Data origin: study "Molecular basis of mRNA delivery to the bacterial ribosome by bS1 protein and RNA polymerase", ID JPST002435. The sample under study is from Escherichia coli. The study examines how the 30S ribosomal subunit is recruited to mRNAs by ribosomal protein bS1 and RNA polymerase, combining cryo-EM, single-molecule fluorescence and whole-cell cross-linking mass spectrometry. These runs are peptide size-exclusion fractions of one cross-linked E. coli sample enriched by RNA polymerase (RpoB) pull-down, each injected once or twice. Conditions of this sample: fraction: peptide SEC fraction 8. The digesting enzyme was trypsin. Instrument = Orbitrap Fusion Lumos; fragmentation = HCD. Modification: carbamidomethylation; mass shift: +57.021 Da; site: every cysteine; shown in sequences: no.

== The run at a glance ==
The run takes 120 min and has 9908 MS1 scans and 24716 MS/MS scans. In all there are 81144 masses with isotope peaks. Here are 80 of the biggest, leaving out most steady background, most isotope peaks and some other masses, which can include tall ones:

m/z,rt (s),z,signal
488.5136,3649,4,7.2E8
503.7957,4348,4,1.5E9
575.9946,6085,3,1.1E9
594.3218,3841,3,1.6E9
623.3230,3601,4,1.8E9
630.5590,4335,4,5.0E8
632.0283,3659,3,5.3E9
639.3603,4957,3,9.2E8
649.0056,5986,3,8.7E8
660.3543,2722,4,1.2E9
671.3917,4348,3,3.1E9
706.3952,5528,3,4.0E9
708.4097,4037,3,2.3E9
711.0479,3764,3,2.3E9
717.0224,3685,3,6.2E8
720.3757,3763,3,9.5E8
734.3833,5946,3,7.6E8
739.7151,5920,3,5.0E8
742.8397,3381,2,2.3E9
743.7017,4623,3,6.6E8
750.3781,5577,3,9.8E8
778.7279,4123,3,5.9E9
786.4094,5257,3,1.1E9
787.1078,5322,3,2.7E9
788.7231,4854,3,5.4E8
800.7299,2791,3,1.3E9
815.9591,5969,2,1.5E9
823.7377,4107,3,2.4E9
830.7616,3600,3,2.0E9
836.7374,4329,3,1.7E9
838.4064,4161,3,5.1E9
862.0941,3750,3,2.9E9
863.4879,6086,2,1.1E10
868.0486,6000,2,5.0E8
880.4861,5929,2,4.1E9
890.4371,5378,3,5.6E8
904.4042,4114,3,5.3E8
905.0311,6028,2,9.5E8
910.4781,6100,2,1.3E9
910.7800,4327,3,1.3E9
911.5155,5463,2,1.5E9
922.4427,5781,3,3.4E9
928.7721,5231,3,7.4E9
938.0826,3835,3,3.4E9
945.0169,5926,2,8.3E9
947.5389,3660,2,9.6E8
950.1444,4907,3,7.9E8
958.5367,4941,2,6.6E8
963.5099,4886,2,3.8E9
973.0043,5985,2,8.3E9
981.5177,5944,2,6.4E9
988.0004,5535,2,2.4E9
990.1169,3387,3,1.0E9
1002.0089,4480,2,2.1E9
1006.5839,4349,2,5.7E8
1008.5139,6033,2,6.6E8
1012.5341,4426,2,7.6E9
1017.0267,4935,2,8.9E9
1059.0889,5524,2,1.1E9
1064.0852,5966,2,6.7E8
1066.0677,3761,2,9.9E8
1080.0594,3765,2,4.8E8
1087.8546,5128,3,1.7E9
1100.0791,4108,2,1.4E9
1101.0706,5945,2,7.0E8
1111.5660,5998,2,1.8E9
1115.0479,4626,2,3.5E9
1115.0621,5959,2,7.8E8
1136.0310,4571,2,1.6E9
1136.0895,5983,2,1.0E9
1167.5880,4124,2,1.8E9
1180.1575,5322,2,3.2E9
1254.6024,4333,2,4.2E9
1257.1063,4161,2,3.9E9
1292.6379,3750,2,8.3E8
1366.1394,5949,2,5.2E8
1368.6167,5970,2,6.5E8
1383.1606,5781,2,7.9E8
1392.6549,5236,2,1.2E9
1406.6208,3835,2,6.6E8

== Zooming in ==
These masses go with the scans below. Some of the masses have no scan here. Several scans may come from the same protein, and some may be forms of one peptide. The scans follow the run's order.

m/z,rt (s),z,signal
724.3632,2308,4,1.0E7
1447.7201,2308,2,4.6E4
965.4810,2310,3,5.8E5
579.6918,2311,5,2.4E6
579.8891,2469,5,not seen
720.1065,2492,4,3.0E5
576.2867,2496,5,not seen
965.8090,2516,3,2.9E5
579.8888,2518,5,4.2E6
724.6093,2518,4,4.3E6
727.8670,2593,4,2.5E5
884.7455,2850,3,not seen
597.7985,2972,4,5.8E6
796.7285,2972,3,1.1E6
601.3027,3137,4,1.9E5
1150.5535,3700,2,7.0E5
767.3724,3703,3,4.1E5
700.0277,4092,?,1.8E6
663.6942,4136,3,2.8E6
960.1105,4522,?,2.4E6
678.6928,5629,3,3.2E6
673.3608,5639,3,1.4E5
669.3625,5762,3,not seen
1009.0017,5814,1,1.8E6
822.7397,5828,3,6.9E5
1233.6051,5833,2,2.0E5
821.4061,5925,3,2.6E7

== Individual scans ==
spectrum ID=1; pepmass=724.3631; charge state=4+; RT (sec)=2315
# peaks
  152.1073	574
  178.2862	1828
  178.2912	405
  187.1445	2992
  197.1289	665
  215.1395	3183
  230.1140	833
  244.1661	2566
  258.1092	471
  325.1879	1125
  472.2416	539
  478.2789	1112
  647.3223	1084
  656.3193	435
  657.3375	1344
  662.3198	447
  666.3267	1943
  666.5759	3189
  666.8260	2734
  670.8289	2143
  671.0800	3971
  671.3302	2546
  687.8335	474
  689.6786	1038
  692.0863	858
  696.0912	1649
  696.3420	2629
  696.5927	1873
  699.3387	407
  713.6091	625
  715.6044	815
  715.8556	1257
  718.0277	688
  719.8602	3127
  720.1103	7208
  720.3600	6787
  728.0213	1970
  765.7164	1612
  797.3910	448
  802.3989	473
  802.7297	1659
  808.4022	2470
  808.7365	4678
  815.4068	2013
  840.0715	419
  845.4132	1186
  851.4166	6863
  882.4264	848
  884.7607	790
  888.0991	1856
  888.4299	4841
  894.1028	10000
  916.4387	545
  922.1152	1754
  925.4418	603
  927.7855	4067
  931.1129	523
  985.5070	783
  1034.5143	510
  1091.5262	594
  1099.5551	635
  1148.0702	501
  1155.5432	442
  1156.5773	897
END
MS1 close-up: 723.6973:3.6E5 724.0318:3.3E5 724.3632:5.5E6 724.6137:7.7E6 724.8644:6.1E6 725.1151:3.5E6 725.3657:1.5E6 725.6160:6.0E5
Proposed peptide: LTQEQLDNFRQEVHGNGLSSYPHPK (very high)
Peak annotations:
  244.1661 y2
  478.2789 y4
  815.4068 y7
  985.5070 y9
  1099.5551 y10
  1156.5773 y11
  647.3223 y12++
  689.6786 y18+++
  1091.5262 y19++
  728.0213 y19+++
  1148.0702 y20++
  765.7164 y20+++
  808.4022 y21+++
  851.4166 y22+++
  894.1028 y23+++
  670.8289 y23++++
  927.7855 y24+++
  696.0912 y24++++
  215.1395 b2
  472.2416 b4
  656.3193 b17+++
  797.3910 y7-H2O
  197.1289 b2-H2O
  325.1879 b3-H2O
  187.1445 a2
  719.8602 parent-H2O++++
  720.1103 parent-NH3++++
  230.1140 TQ internal
  258.1092 QE internal
  671.0800 y23++++ M+1
  671.3302 y23++++ M+2
  696.3420 y24++++ M+1
  696.5927 y24++++ M+2
  720.3600 parent-NH3++++ M+1
  808.7365 y21+++ M+1

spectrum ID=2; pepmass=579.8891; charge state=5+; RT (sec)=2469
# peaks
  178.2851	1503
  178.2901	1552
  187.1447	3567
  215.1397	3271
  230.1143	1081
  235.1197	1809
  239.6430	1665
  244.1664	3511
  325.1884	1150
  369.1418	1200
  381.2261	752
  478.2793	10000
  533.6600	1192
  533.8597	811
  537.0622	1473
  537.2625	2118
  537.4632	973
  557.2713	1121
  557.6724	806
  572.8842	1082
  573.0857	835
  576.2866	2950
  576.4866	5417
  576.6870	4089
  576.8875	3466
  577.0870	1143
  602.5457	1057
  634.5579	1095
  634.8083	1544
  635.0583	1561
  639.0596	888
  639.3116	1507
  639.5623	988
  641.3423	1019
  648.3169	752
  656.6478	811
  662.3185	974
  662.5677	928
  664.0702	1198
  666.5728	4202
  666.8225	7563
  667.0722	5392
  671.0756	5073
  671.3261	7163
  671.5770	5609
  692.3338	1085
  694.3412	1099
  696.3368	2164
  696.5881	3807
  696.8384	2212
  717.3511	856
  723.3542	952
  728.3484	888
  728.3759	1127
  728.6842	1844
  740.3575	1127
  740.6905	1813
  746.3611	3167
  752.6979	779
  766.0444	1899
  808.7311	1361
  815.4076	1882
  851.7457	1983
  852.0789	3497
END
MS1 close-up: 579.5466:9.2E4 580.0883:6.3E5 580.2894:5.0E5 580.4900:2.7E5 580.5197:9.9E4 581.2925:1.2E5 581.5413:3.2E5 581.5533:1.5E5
Compared with scan 1, this peptide measures about 0.99 Da heavier. Shared peaks include scan 1's b2, y2, y4 and y7. Shifted by that mass, divided by the ion's charge: scan 1's b17+++ to 656.6478, y19+++ to 728.3484, y20+++ to 766.0444, y21+++ to 808.7311, y22+++ to 851.7457.
Proposed peptide: LTQEQLDNFRQEVHGN(deam)GLSSYPHPK (moderate) / LTQEQLDN(deam)FRQEVHGNGLSSYPHPK (very low) / LTQEQ(deam)LDNFRQEVHGNGLSSYPHPK (very low) / LTQEQLDNFRQ(deam)EVHGNGLSSYPHPK (very low)
Positional isomers that this scan does not fully resolve.
Peak annotations, assuming the first:
  244.1664 y2
  381.2261 y3
  478.2793 y4
  239.6430 y4++
  641.3423 y5
  728.3759 y6
  815.4076 y7
  728.3484 y19+++
  766.0444 y20+++
  808.7311 y21+++
  851.7457 y22+++
  537.0622 y23^5
  557.2713 y24^5
  215.1397 b2
  656.6478 b17+++
  694.3412 b18+++
  723.3542 b19+++
  325.1884 b3-H2O
  187.1447 a2
  576.2866 parent-H2O^5
  576.4866 parent-NH3^5
  537.2625 y23^5 M+1
  537.4632 y23^5 M+2
  576.6870 parent-NH3^5 M+1
  576.8875 parent-NH3^5 M+2
  577.0870 parent-NH3^5 M+3
  728.6842 y19+++ M+1
  852.0789 y22+++ M+1

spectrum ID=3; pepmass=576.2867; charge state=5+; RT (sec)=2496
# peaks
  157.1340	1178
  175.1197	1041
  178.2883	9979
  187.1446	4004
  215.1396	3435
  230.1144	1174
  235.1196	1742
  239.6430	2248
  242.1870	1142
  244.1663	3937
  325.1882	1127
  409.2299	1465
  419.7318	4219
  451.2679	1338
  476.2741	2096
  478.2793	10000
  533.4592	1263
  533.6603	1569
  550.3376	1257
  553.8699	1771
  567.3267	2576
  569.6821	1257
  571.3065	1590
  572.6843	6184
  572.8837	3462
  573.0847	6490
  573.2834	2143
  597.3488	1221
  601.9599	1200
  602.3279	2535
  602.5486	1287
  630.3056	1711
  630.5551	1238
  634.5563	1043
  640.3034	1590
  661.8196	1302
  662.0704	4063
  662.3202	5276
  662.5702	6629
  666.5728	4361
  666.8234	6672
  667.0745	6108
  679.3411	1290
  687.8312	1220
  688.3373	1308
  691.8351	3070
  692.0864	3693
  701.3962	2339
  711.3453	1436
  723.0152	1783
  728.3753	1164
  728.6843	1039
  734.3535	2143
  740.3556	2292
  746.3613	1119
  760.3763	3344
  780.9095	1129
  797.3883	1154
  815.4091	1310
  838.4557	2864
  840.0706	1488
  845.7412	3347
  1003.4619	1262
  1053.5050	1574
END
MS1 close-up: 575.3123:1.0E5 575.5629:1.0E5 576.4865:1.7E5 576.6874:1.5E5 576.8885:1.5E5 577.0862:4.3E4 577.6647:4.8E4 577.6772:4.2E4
Proposed peptide: LTQEQLDNFRQEVHGN(-nh3)GLSSYPHPK (very low) / LTQEQLDN(-nh3)FRQEVHGNGLSSYPHPK (very low)
Positional isomers that this scan does not fully resolve.
Peak annotations, assuming the first:
  244.1663 y2
  478.2793 y4
  239.6430 y4++
  728.3753 y6
  815.4091 y7
  688.3373 y13++
  845.7412 y22+++
  533.4592 y23^5
  215.1396 b2
  746.3613 b20+++
  711.3453 y6-NH3
  679.3411 y13-H2O++
  325.1882 b3-H2O
  187.1446 a2
  572.6843 parent-H2O^5
  572.8837 parent-NH3^5
  533.6603 y23^5 M+1
  573.0847 parent-NH3^5 M+1
  573.2834 parent-NH3^5 M+2

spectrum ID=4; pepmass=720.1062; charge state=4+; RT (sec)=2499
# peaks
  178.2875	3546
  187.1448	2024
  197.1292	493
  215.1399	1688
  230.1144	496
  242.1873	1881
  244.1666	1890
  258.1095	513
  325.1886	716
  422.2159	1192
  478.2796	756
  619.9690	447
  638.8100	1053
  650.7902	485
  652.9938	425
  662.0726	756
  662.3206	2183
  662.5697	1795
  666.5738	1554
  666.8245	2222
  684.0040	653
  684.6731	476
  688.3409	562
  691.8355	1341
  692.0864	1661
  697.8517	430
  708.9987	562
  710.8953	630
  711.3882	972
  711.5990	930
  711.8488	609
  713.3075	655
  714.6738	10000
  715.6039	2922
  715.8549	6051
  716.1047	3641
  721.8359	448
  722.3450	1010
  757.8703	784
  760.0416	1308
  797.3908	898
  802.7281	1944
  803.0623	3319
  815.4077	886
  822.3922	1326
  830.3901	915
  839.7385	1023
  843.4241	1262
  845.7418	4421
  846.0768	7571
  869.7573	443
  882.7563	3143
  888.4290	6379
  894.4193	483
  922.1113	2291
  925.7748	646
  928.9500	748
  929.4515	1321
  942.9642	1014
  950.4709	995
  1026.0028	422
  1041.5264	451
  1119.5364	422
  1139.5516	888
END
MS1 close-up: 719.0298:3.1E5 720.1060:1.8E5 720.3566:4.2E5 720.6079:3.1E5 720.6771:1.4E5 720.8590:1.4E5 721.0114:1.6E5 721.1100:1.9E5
Against scan 1, the neutral mass is about 17.03 Da lighter. Recurring here: that scan's b2, y2, y4 and y7. Moved by the same mass, divided by the ion's charge: scan 1's y11 to 1139.5516, y12++ to 638.8100, y18+++ to 684.0040, y19+++ to 722.3450, y20+++ to 760.0416.
Proposed peptide: LTQEQLDNFRQEVHGN(-nh3)GLSSYPHPK (moderate)
Peak annotations:
  244.1666 y2
  478.2796 y4
  815.4077 y7
  1139.5516 y11
  638.8100 y12++
  688.3409 y13++
  684.0040 y18+++
  722.3450 y19+++
  760.0416 y20+++
  802.7281 y21+++
  845.7418 y22+++
  888.4290 y23+++
  666.5738 y23++++
  922.1113 y24+++
  691.8355 y24++++
  215.1399 b2
  797.3908 y7-H2O
  197.1292 b2-H2O
  325.1886 b3-H2O
  187.1448 a2
  715.6039 parent-H2O++++
  715.8549 parent-NH3++++
  666.8245 y23++++ M+1
  692.0864 y24++++ M+1
  716.1047 parent-NH3++++ M+1
  803.0623 y21+++ M+1
  846.0768 y22+++ M+1

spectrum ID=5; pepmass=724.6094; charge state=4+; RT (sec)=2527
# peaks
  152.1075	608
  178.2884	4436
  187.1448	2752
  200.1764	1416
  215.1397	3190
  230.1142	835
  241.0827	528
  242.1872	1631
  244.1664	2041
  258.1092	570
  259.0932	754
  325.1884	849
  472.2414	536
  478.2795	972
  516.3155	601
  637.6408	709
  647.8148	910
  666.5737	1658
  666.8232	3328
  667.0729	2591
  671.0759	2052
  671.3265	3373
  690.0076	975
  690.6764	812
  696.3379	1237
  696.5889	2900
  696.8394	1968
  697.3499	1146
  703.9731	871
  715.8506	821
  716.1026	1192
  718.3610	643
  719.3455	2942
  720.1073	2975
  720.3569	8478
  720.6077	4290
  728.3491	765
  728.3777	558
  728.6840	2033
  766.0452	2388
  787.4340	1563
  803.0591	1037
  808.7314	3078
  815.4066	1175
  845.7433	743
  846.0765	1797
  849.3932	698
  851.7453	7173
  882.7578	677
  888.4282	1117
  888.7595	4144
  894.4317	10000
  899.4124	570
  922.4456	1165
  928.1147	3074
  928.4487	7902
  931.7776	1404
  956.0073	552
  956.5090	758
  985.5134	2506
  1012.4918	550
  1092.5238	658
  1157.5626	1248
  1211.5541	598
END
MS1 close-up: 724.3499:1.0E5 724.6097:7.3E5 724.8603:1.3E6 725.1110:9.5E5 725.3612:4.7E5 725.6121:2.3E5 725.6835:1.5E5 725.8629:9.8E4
Compared with scan 1, the neutral mass is about 0.99 Da heavier. Shared peaks include that scan's b2, b4, y2, y4, y7 and y9. Shifted by that mass, divided by the ion's charge: scan 1's y11 to 1157.5626, y12++ to 647.8148, y18+++ to 690.0076, y19+++ to 728.3491, y20+++ to 766.0452.
Proposed peptide: LTQEQLDNFRQEVHGN(deam)GLSSYPHPK (high)
Peak annotations:
  244.1664 y2
  478.2795 y4
  728.3777 y6
  815.4066 y7
  985.5134 y9
  1157.5626 y11
  647.8148 y12++
  697.3499 y13++
  690.0076 y18+++
  728.3491 y19+++
  766.0452 y20+++
  808.7314 y21+++
  851.7453 y22+++
  894.4317 y23+++
  671.0759 y23++++
  928.1147 y24+++
  696.3379 y24++++
  215.1397 b2
  472.2414 b4
  637.6408 b16+++
  325.1884 b3-H2O
  187.1448 a2
  720.1073 parent-H2O++++
  720.3569 parent-NH3++++
  230.1142 TQ internal
  258.1092 QE internal
  671.3265 y23++++ M+1
  696.5889 y24++++ M+1
  696.8394 y24++++ M+2
  720.6077 parent-NH3++++ M+1
  928.4487 y24+++ M+1

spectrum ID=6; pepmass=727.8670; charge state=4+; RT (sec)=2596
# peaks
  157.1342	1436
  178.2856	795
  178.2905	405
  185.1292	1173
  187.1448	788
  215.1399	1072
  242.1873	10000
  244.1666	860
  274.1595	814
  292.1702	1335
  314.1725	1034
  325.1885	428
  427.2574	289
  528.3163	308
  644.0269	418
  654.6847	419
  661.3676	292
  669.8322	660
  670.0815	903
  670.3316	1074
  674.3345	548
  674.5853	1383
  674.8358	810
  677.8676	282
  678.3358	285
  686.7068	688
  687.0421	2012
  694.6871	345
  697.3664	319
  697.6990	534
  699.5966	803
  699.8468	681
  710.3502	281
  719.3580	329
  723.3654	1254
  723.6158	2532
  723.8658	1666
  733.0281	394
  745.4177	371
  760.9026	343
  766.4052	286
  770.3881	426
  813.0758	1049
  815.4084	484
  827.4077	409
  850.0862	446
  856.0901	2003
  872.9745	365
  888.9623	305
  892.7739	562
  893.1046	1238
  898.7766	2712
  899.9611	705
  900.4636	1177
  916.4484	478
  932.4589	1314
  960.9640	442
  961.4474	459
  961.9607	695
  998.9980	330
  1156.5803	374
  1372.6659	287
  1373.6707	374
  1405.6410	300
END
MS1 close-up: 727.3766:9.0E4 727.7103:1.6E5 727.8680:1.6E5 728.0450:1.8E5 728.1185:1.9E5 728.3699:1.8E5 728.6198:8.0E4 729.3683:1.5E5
Proposed peptide: LTQEQLDNFRQE(me)VHGNGLSSYPHPK (very low) / LTQE(me)QLDNFRQEVHGNGLSSYPHPK (very low) / LTQEQLDNFR(me)QEVHGNGLSSYPHPK (very low) / LTQEQLD(me)NFRQEVHGNGLSSYPHPK (very low)
Positional isomers that this scan does not fully resolve.
Peak annotations, assuming the first:
  244.1666 y2
  815.4084 y7
  1156.5803 y11
  770.3881 y20+++
  813.0758 y21+++
  856.0901 y22+++
  898.7766 y23+++
  674.3345 y23++++
  932.4589 y24+++
  699.5966 y24++++
  215.1399 b2
  325.1885 b3-H2O
  678.3358 b11-H2O++
  1372.6659 b24-H2O++
  187.1448 a2
  723.3654 parent-H2O++++
  723.6158 parent-NH3++++
  674.5853 y23++++ M+1
  674.8358 y23++++ M+2
  699.8468 y24++++ M+1
  723.8658 parent-NH3++++ M+1

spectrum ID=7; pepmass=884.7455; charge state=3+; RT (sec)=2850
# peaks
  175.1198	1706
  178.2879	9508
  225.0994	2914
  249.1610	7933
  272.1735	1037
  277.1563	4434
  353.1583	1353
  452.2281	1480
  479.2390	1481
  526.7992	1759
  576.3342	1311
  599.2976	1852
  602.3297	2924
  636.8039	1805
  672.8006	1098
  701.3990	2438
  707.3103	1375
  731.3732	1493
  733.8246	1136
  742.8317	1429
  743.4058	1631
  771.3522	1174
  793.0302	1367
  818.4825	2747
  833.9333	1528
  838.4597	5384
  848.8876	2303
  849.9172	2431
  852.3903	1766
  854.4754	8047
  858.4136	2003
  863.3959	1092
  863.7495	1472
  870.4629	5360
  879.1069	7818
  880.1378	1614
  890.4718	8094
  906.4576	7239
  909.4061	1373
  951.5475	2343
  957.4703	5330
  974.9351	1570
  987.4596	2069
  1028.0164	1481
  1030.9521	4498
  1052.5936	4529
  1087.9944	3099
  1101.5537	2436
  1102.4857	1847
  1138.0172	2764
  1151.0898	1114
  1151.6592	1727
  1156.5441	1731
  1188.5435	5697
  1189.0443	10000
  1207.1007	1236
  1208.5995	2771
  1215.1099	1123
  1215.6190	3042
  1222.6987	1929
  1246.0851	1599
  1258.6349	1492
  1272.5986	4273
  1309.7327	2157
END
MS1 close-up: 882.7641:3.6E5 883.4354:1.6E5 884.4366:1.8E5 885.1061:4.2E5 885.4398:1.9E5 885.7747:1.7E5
Proposed peptide: YITTLNENYHMPAM(ox)PEGAEEGIR (high)
Peak annotations:
  175.1198 y1
  731.3732 y7
  957.4703 y9
  479.2390 y9++
  1272.5986 y12
  636.8039 y12++
  852.3903 y15++
  909.4061 y16++
  1030.9521 y18++
  1138.0172 y20++
  1188.5435 y21++
  277.1563 b2
  1208.5995 y12-CH4SO
  1156.5441 y21-CH4SO++
  249.1610 a2
  1189.0443 y21++ M+1

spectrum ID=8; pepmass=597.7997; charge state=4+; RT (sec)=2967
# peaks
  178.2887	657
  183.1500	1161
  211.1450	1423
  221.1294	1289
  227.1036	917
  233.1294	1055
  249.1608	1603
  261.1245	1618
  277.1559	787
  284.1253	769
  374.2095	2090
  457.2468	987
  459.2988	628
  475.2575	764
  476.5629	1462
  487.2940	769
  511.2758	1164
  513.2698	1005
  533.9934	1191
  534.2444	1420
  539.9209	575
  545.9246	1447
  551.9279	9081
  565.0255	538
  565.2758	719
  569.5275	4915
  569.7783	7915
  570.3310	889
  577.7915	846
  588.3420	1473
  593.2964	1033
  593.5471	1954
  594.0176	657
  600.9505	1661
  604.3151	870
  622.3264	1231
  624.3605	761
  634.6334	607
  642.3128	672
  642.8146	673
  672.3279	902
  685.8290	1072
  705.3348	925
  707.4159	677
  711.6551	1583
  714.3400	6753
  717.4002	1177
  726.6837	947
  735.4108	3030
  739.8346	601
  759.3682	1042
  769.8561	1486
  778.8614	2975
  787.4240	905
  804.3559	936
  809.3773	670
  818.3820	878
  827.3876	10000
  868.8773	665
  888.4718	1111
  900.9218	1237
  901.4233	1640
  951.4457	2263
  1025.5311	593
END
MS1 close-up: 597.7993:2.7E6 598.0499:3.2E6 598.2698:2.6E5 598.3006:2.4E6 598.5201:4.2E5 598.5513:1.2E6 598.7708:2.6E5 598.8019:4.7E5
Proposed peptide: LPYITFPEGSEEHTYLHAQR (very high)
Peak annotations:
  511.2758 y4
  624.3605 y5
  787.4240 y6
  888.4718 y7
  1025.5311 y8
  513.2698 y8++
  577.7915 y9++
  642.3128 y10++
  685.8290 y11++
  714.3400 y12++
  476.5629 y12+++
  778.8614 y13++
  827.3876 y14++
  551.9279 y14+++
  900.9218 y15++
  600.9505 y15+++
  951.4457 y16++
  634.6334 y16+++
  726.6837 y18+++
  569.5275 y19++++
  211.1450 b2
  374.2095 b3
  487.2940 b4
  588.3420 b5
  735.4108 b6
  672.3279 b17+++
  705.3348 y12-H2O++
  769.8561 y13-H2O++
  818.3820 y14-H2O++
  570.3310 b5-H2O
  717.4002 b6-H2O
  183.1500 a2
  459.2988 a4
  707.4159 a6
  593.2964 parent-H2O++++
  593.5471 parent-NH3++++
  227.1036 PE internal
  233.1294 PY-CO internal
  249.1608 YI-CO internal
  261.1245 PY internal
  277.1559 YI internal
  284.1253 PEG internal
  475.2575 PYIT internal
  622.3264 PYITF internal
  569.7783 y19++++ M+1
  642.8146 y10++ M+1
  901.4233 y15++ M+1

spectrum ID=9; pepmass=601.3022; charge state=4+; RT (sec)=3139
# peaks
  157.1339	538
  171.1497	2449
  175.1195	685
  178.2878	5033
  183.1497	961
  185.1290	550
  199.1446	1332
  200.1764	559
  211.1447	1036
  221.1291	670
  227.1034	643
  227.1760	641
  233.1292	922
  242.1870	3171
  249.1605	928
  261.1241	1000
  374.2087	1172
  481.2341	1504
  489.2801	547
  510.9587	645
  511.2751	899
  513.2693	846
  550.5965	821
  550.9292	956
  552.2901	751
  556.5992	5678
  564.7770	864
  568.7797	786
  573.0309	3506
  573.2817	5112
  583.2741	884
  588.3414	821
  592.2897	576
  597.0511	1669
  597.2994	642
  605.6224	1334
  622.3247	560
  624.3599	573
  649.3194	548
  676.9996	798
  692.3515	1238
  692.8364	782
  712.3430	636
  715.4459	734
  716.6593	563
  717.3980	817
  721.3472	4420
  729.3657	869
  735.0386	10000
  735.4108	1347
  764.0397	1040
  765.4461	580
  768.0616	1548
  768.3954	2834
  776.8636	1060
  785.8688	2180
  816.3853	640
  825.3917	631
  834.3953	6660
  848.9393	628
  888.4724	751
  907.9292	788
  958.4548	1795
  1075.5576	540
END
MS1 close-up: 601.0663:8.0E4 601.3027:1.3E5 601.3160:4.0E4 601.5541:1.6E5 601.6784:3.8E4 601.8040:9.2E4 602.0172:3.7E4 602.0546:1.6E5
Proposed peptide: LPYITFPEGSE(me)EHTYLHAQR (low) / LPYITFPEGSEE(me)HTYLHAQR (low)
Positional isomers that this scan does not fully resolve.
Peak annotations, assuming the first:
  175.1195 y1
  511.2751 y4
  624.3599 y5
  888.4724 y7
  513.2693 y8++
  649.3194 y10++
  692.8364 y11++
  721.3472 y12++
  481.2341 y12+++
  785.8688 y13++
  834.3953 y14++
  556.5992 y14+++
  907.9292 y15++
  605.6224 y15+++
  958.4548 y16++
  573.0309 y19++++
  211.1447 b2
  374.2087 b3
  588.3414 b5
  735.4108 b6
  676.9996 b17+++
  568.7797 y9-H2O++
  712.3430 y12-H2O++
  776.8636 y13-H2O++
  825.3917 y14-H2O++
  717.3980 b6-H2O
  183.1497 a2
  597.0511 parent-NH3++++
  227.1034 PE internal
  233.1292 PY-CO internal
  261.1241 PY internal
  622.3247 PYITF internal
  573.2817 y19++++ M+1
  597.2994 parent-NH3++++ M+1

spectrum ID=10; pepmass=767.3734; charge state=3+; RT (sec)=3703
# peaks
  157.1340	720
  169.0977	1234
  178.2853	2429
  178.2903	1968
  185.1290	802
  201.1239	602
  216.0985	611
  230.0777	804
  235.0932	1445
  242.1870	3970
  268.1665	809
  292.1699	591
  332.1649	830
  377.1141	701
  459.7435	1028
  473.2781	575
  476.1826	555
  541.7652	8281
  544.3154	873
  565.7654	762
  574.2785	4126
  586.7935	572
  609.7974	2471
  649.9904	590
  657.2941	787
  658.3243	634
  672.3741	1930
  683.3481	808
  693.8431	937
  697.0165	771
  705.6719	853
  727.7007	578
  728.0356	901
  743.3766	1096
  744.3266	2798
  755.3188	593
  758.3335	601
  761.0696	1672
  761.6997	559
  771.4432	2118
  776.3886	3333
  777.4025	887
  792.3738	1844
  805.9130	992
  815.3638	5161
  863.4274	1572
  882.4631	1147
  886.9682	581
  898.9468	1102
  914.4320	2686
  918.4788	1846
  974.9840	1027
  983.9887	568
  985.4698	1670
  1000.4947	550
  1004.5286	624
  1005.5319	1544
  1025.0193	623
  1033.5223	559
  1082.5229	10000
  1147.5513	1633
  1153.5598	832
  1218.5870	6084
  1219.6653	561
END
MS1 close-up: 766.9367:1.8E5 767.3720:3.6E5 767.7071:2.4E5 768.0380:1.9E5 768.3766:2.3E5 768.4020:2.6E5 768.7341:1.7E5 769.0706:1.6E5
Proposed peptide: VPYIAQVM(ox)NDAPAVASTDYMK (high)
Peak annotations:
  657.2941 y5
  744.3266 y6
  815.3638 y7
  914.4320 y8
  985.4698 y9
  1082.5229 y10
  541.7652 y10++
  1153.5598 y11
  473.2781 b4
  544.3154 b5
  672.3741 b6
  771.4432 b7
  918.4788 b8
  1147.5513 b10
  1218.5870 b11
  761.6997 parent-NH3+++
  157.1340 IA-CO internal
  169.0977 AP internal
  185.1290 IA internal
  230.0777 ND internal
  268.1665 PAV internal
  377.1141 M(ox)ND internal
  476.1826 VM(ox)ND internal

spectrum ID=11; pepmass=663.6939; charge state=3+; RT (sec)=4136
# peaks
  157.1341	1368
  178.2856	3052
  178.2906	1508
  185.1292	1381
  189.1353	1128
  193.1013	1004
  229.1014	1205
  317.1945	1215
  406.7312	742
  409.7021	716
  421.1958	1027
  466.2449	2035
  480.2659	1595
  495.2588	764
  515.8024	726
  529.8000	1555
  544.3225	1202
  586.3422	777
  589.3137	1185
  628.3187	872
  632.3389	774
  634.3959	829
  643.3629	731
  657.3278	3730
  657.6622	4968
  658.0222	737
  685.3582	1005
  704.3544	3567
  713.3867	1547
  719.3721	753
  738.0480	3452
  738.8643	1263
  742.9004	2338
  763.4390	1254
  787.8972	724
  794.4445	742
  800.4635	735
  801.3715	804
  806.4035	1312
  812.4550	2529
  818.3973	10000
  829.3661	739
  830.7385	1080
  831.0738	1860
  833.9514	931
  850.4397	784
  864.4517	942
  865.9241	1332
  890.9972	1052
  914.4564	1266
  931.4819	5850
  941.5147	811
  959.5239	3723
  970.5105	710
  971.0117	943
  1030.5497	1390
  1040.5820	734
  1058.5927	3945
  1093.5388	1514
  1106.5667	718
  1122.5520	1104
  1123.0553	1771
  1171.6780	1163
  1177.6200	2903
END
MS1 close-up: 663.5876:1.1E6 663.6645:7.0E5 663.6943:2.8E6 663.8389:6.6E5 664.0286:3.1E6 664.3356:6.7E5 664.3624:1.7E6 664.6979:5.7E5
Proposed peptide: EKLDNLVFVINCNLQR(me) (high)
Peak annotations:
  189.1353 y1
  317.1945 y2
  544.3225 y4
  704.3544 y5
  818.3973 y6
  409.7021 y6++
  931.4819 y7
  466.2449 y7++
  1030.5497 y8
  1177.6200 y9
  589.3137 y9++
  713.3867 b6
  812.4550 b7
  406.7312 b7++
  959.5239 b8
  480.2659 b8++
  1058.5927 b9
  529.8000 b9++
  1171.6780 b10
  586.3422 b10++
  643.3629 b11++
  801.3715 y6-NH3
  914.4564 y7-NH3
  794.4445 b7-H2O
  941.5147 b8-H2O
  1040.5820 b9-H2O
  658.0222 parent-NH3+++

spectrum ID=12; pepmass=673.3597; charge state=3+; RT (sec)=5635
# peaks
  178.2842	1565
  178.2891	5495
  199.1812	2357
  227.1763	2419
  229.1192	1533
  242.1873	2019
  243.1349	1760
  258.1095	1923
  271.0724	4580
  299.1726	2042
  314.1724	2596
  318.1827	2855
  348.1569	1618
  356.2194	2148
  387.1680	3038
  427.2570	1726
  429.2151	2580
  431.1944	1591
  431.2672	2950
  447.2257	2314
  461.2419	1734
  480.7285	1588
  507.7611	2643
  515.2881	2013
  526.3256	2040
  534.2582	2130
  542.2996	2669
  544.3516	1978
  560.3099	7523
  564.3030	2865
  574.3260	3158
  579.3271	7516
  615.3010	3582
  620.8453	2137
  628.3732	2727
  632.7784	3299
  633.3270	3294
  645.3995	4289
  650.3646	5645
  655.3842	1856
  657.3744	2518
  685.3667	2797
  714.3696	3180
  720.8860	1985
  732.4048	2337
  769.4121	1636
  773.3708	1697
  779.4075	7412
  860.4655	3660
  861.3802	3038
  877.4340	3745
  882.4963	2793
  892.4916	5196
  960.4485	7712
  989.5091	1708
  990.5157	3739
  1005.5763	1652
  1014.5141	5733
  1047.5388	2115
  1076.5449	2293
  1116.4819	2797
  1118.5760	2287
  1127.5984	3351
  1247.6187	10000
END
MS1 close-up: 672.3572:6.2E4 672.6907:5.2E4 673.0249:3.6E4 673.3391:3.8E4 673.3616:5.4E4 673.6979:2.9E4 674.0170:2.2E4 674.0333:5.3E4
Proposed peptide: IINELEGIFEGAGW(ox)NVIK (very low)
Peak annotations:
  732.4048 y6
  860.4655 y8
  989.5091 y9
  227.1763 b2
  769.4121 b7
  882.4963 b8
  242.1873 y2-H2O
  1118.5760 y10-H2O
  199.1812 a2

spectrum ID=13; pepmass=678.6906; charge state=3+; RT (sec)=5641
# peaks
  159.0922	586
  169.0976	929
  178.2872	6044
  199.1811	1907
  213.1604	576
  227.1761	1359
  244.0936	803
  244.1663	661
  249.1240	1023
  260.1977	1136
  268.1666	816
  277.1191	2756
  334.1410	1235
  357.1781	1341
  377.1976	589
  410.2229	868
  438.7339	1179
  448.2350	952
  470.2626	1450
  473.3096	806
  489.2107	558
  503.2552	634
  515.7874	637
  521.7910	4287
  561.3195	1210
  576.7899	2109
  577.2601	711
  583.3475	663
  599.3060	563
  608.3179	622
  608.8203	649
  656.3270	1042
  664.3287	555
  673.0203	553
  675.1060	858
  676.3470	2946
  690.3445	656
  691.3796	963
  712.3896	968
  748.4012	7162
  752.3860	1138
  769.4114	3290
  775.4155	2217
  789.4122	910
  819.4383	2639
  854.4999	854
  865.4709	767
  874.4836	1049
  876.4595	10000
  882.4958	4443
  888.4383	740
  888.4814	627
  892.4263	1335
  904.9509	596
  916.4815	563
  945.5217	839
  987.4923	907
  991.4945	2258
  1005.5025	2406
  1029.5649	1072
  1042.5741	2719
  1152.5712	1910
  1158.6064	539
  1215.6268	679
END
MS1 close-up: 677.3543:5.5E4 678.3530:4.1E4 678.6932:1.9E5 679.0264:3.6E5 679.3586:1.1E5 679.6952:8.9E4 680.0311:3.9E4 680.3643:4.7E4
Proposed peptide: IINELEGIFEGAGW(diox)NVIK (high)
Peak annotations:
  260.1977 y2
  473.3096 y4
  691.3796 y5
  748.4012 y6
  819.4383 y7
  410.2229 y7++
  876.4595 y8
  438.7339 y8++
  1005.5025 y9
  503.2552 y9++
  1152.5712 y10
  576.7899 y10++
  227.1761 b2
  470.2626 b4
  583.3475 b5
  712.3896 b6
  769.4114 b7
  882.4958 b8
  1029.5649 b9
  1158.6064 b10
  1215.6268 b11
  987.4923 y9-H2O
  752.3860 b7-NH3
  865.4709 b8-NH3
  199.1811 a2
  854.4999 a8
  673.0203 parent-NH3+++
  213.1604 VI internal
  244.0936 NE internal
  249.1240 FE-CO internal
  277.1191 FE internal
  334.1410 FEG internal
  357.1781 INE internal
  489.2107 GW(diox)NV internal
  159.0922 immonium W

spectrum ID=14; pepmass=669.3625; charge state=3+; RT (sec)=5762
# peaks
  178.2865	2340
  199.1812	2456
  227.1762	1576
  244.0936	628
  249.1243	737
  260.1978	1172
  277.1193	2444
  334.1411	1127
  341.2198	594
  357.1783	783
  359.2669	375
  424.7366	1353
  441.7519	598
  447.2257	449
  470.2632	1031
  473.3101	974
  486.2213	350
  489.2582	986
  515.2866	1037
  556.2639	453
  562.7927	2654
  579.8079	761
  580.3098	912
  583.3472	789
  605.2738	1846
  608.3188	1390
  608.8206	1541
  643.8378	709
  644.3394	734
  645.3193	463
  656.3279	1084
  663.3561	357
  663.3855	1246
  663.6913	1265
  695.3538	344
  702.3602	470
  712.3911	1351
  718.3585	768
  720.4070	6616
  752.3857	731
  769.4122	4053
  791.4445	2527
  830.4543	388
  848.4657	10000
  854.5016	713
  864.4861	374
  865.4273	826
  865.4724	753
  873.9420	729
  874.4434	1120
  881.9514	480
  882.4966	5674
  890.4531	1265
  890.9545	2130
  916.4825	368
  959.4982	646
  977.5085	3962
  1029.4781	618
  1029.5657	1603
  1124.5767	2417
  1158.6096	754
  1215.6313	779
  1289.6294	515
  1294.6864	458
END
Against scan 13, the neutral mass is about 27.98 Da lighter. Recurring here: scan 13's b6, b7, b8, b9, b10, b11, y2 and y4. Shifted by that mass, divided by the ion's charge: that scan's y5 to 663.3855, y6 to 720.4070, y7 to 791.4445, y8 to 848.4657, y8++ to 424.7366.
Proposed peptide: IINELEGIFEGAGW(kyn)NVIK (high)
Peak annotations:
  260.1978 y2
  359.2669 y3
  473.3101 y4
  663.3855 y5
  720.4070 y6
  791.4445 y7
  848.4657 y8
  424.7366 y8++
  977.5085 y9
  489.2582 y9++
  1124.5767 y10
  562.7927 y10++
  1294.6864 y12
  890.4531 y16++
  227.1762 b2
  341.2198 b3
  470.2632 b4
  583.3472 b5
  712.3911 b6
  769.4122 b7
  882.4966 b8
  1029.5657 b9
  1158.6096 b10
  1215.6313 b11
  959.4982 y9-H2O
  752.3857 b7-NH3
  864.4861 b8-H2O
  865.4724 b8-NH3
  199.1812 a2
  854.5016 a8
  663.3561 parent-H2O+++
  663.6913 parent-NH3+++
  244.0936 NE internal
  249.1243 FE-CO internal
  277.1193 FE internal
  334.1411 FEG internal
  357.1783 INE internal
  447.2257 EGIF internal
  486.2213 NELE internal
  890.9545 y16++ M+1

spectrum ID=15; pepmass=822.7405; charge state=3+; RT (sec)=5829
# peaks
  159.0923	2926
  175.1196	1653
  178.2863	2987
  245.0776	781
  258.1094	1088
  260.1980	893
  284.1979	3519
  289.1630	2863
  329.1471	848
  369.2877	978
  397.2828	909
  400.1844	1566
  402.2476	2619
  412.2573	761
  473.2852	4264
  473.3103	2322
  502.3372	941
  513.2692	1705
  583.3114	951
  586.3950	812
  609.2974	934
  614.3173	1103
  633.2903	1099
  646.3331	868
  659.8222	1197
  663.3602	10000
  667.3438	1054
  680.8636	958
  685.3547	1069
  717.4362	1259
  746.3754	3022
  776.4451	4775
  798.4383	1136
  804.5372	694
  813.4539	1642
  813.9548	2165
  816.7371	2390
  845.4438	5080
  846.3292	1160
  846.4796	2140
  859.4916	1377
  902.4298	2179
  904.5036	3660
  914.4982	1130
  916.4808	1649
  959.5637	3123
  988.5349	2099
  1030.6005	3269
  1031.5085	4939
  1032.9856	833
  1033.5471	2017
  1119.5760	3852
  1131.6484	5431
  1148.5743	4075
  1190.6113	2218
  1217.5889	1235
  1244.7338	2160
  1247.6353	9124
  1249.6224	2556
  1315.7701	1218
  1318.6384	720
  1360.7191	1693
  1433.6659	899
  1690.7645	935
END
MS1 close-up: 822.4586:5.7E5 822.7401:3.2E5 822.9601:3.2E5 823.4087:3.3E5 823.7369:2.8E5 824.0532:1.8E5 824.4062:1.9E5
Proposed peptide: YPETAALVADWTDEQIW(kyn)ALNR (high)
Peak annotations:
  175.1196 y1
  289.1630 y2
  402.2476 y3
  473.2852 y4
  663.3602 y5
  776.4451 y6
  904.5036 y7
  1033.5471 y8
  1148.5743 y9
  1249.6224 y10
  633.2903 b6
  746.3754 b7
  845.4438 b8
  916.4808 b9
  1031.5085 b10
  1217.5889 b11
  1318.6384 b12
  1433.6659 b13
  1690.7645 b15
  646.3331 y5-NH3
  816.7371 parent-H2O+++
  245.0776 DE internal
  258.1094 EQ internal
  284.1979 ALV internal
  583.3114 PETAAL internal
  159.0923 immonium W

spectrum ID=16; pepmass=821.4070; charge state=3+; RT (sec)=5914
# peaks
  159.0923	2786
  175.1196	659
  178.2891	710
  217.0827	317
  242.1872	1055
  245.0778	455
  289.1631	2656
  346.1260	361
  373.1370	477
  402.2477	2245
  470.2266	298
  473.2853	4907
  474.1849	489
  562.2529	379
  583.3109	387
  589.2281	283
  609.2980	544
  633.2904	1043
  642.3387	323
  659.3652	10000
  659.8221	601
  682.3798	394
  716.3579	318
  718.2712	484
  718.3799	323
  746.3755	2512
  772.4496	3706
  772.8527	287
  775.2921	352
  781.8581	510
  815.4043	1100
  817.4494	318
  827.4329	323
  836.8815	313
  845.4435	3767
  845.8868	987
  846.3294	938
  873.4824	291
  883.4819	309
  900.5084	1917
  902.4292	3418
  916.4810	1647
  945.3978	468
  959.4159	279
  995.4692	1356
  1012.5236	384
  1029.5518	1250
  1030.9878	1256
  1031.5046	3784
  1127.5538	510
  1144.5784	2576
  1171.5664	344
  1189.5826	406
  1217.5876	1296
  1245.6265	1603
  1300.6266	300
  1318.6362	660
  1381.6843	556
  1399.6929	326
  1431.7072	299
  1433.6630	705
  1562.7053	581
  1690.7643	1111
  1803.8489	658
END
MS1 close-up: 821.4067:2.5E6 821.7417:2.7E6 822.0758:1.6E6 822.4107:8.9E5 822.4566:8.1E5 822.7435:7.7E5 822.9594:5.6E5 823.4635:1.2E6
Relative to scan 15, this peptide measures about 4.00 Da lighter. The peaks in common include that scan's b11, b12, b13, b15, y1, y2, y3 and y4. Shifted by that mass: scan 15's y5 to 659.3652, y6 to 772.4496, y7 to 900.5084, y8 to 1029.5518, y9 to 1144.5784.
Proposed peptide: YPETAALVADWTDEQIWALNR (moderate) / PYETAALVADWTDEQIWALNR (very low)
The peaks leave doubt about the order of one residue pair.
Peak annotations, assuming the first:
  175.1196 y1
  289.1631 y2
  402.2477 y3
  473.2853 y4
  659.3652 y5
  772.4496 y6
  900.5084 y7
  1029.5518 y8
  1144.5784 y9
  1245.6265 y10
  1431.7072 y11
  716.3579 y11++
  562.2529 b5
  633.2904 b6
  746.3755 b7
  845.4435 b8
  916.4810 b9
  1031.5046 b10
  1217.5876 b11
  1318.6362 b12
  1433.6630 b13
  1562.7053 b14
  1690.7643 b15
  1803.8489 b16
  642.3387 y5-NH3
  883.4819 y7-NH3
  1012.5236 y8-NH3
  1127.5538 y9-NH3
  827.4329 b8-H2O
  1300.6266 b12-H2O
  718.3799 a7
  817.4494 a8
  815.4043 parent-H2O+++
  217.0827 TD internal
  245.0778 DE internal
  346.1260 TDE internal
  373.1370 DEQ internal
  470.2266 PETAA internal
  474.1849 TDEQ internal
  583.3109 PETAAL internal
  159.0923 immonium W

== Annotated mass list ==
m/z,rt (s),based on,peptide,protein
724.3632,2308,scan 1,LTQEQLDNFRQEVHGNGLSSYPHPK,aceE
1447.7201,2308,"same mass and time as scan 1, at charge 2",LTQEQLDNFRQEVHGNGLSSYPHPK,aceE
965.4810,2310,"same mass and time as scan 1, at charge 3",LTQEQLDNFRQEVHGNGLSSYPHPK,aceE
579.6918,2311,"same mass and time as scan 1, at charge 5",LTQEQLDNFRQEVHGNGLSSYPHPK,aceE
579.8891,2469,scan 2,LTQEQLDNFRQEVHGN(deam)GLSSYPHPK (site uncertain),aceE
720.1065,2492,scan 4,LTQEQLDNFRQEVHGN(-nh3)GLSSYPHPK (uncertain),"aceE, if the peptide is right"
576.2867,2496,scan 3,LTQEQLDNFRQEVHGN(-nh3)GLSSYPHPK (only a guess),"aceE, if the peptide is right"
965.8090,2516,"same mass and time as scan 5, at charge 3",LTQEQLDNFRQEVHGN(deam)GLSSYPHPK,aceE
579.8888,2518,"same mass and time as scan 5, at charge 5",LTQEQLDNFRQEVHGN(deam)GLSSYPHPK,aceE
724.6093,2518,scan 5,LTQEQLDNFRQEVHGN(deam)GLSSYPHPK,aceE
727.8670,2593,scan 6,LTQEQLDNFRQE(me)VHGNGLSSYPHPK (only a guess),"aceE, if the peptide is right"
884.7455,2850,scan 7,YITTLNENYHMPAM(ox)PEGAEEGIR,aceE
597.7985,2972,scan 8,LPYITFPEGSEEHTYLHAQR,aceE
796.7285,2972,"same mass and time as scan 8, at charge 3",LPYITFPEGSEEHTYLHAQR,aceE
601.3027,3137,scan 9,LPYITFPEGSE(me)EHTYLHAQR (site uncertain),aceE
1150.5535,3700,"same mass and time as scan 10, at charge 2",VPYIAQVM(ox)NDAPAVASTDYMK,aceE
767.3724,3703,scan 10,VPYIAQVM(ox)NDAPAVASTDYMK,aceE
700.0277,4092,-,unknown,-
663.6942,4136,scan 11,EKLDNLVFVINCNLQR(me),aceE
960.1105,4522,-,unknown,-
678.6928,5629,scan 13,IINELEGIFEGAGW(diox)NVIK,aceE
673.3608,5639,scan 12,IINELEGIFEGAGW(ox)NVIK (only a guess),"aceE, if the peptide is right"
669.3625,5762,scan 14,IINELEGIFEGAGW(kyn)NVIK,aceE
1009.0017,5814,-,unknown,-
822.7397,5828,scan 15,YPETAALVADWTDEQIW(kyn)ALNR,aceE
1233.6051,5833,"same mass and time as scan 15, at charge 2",YPETAALVADWTDEQIW(kyn)ALNR,aceE
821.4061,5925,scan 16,YPETAALVADWTDEQIWALNR (uncertain),"aceE, if the peptide is right"

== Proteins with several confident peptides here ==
- Scans 1, 2, 5, 7, 8, 9, 10, 11, 13, 14 and 15: 7 peptides of Pyruvate dehydrogenase E1 component (aceE, P0AFG9). These scans cover residues 158-182, 249-264, 275-292, 342-362, 437-456, 689-711 and 786-806 of its 887 residues. Scans 3, 4, 6, 12 and 16 may belong here too.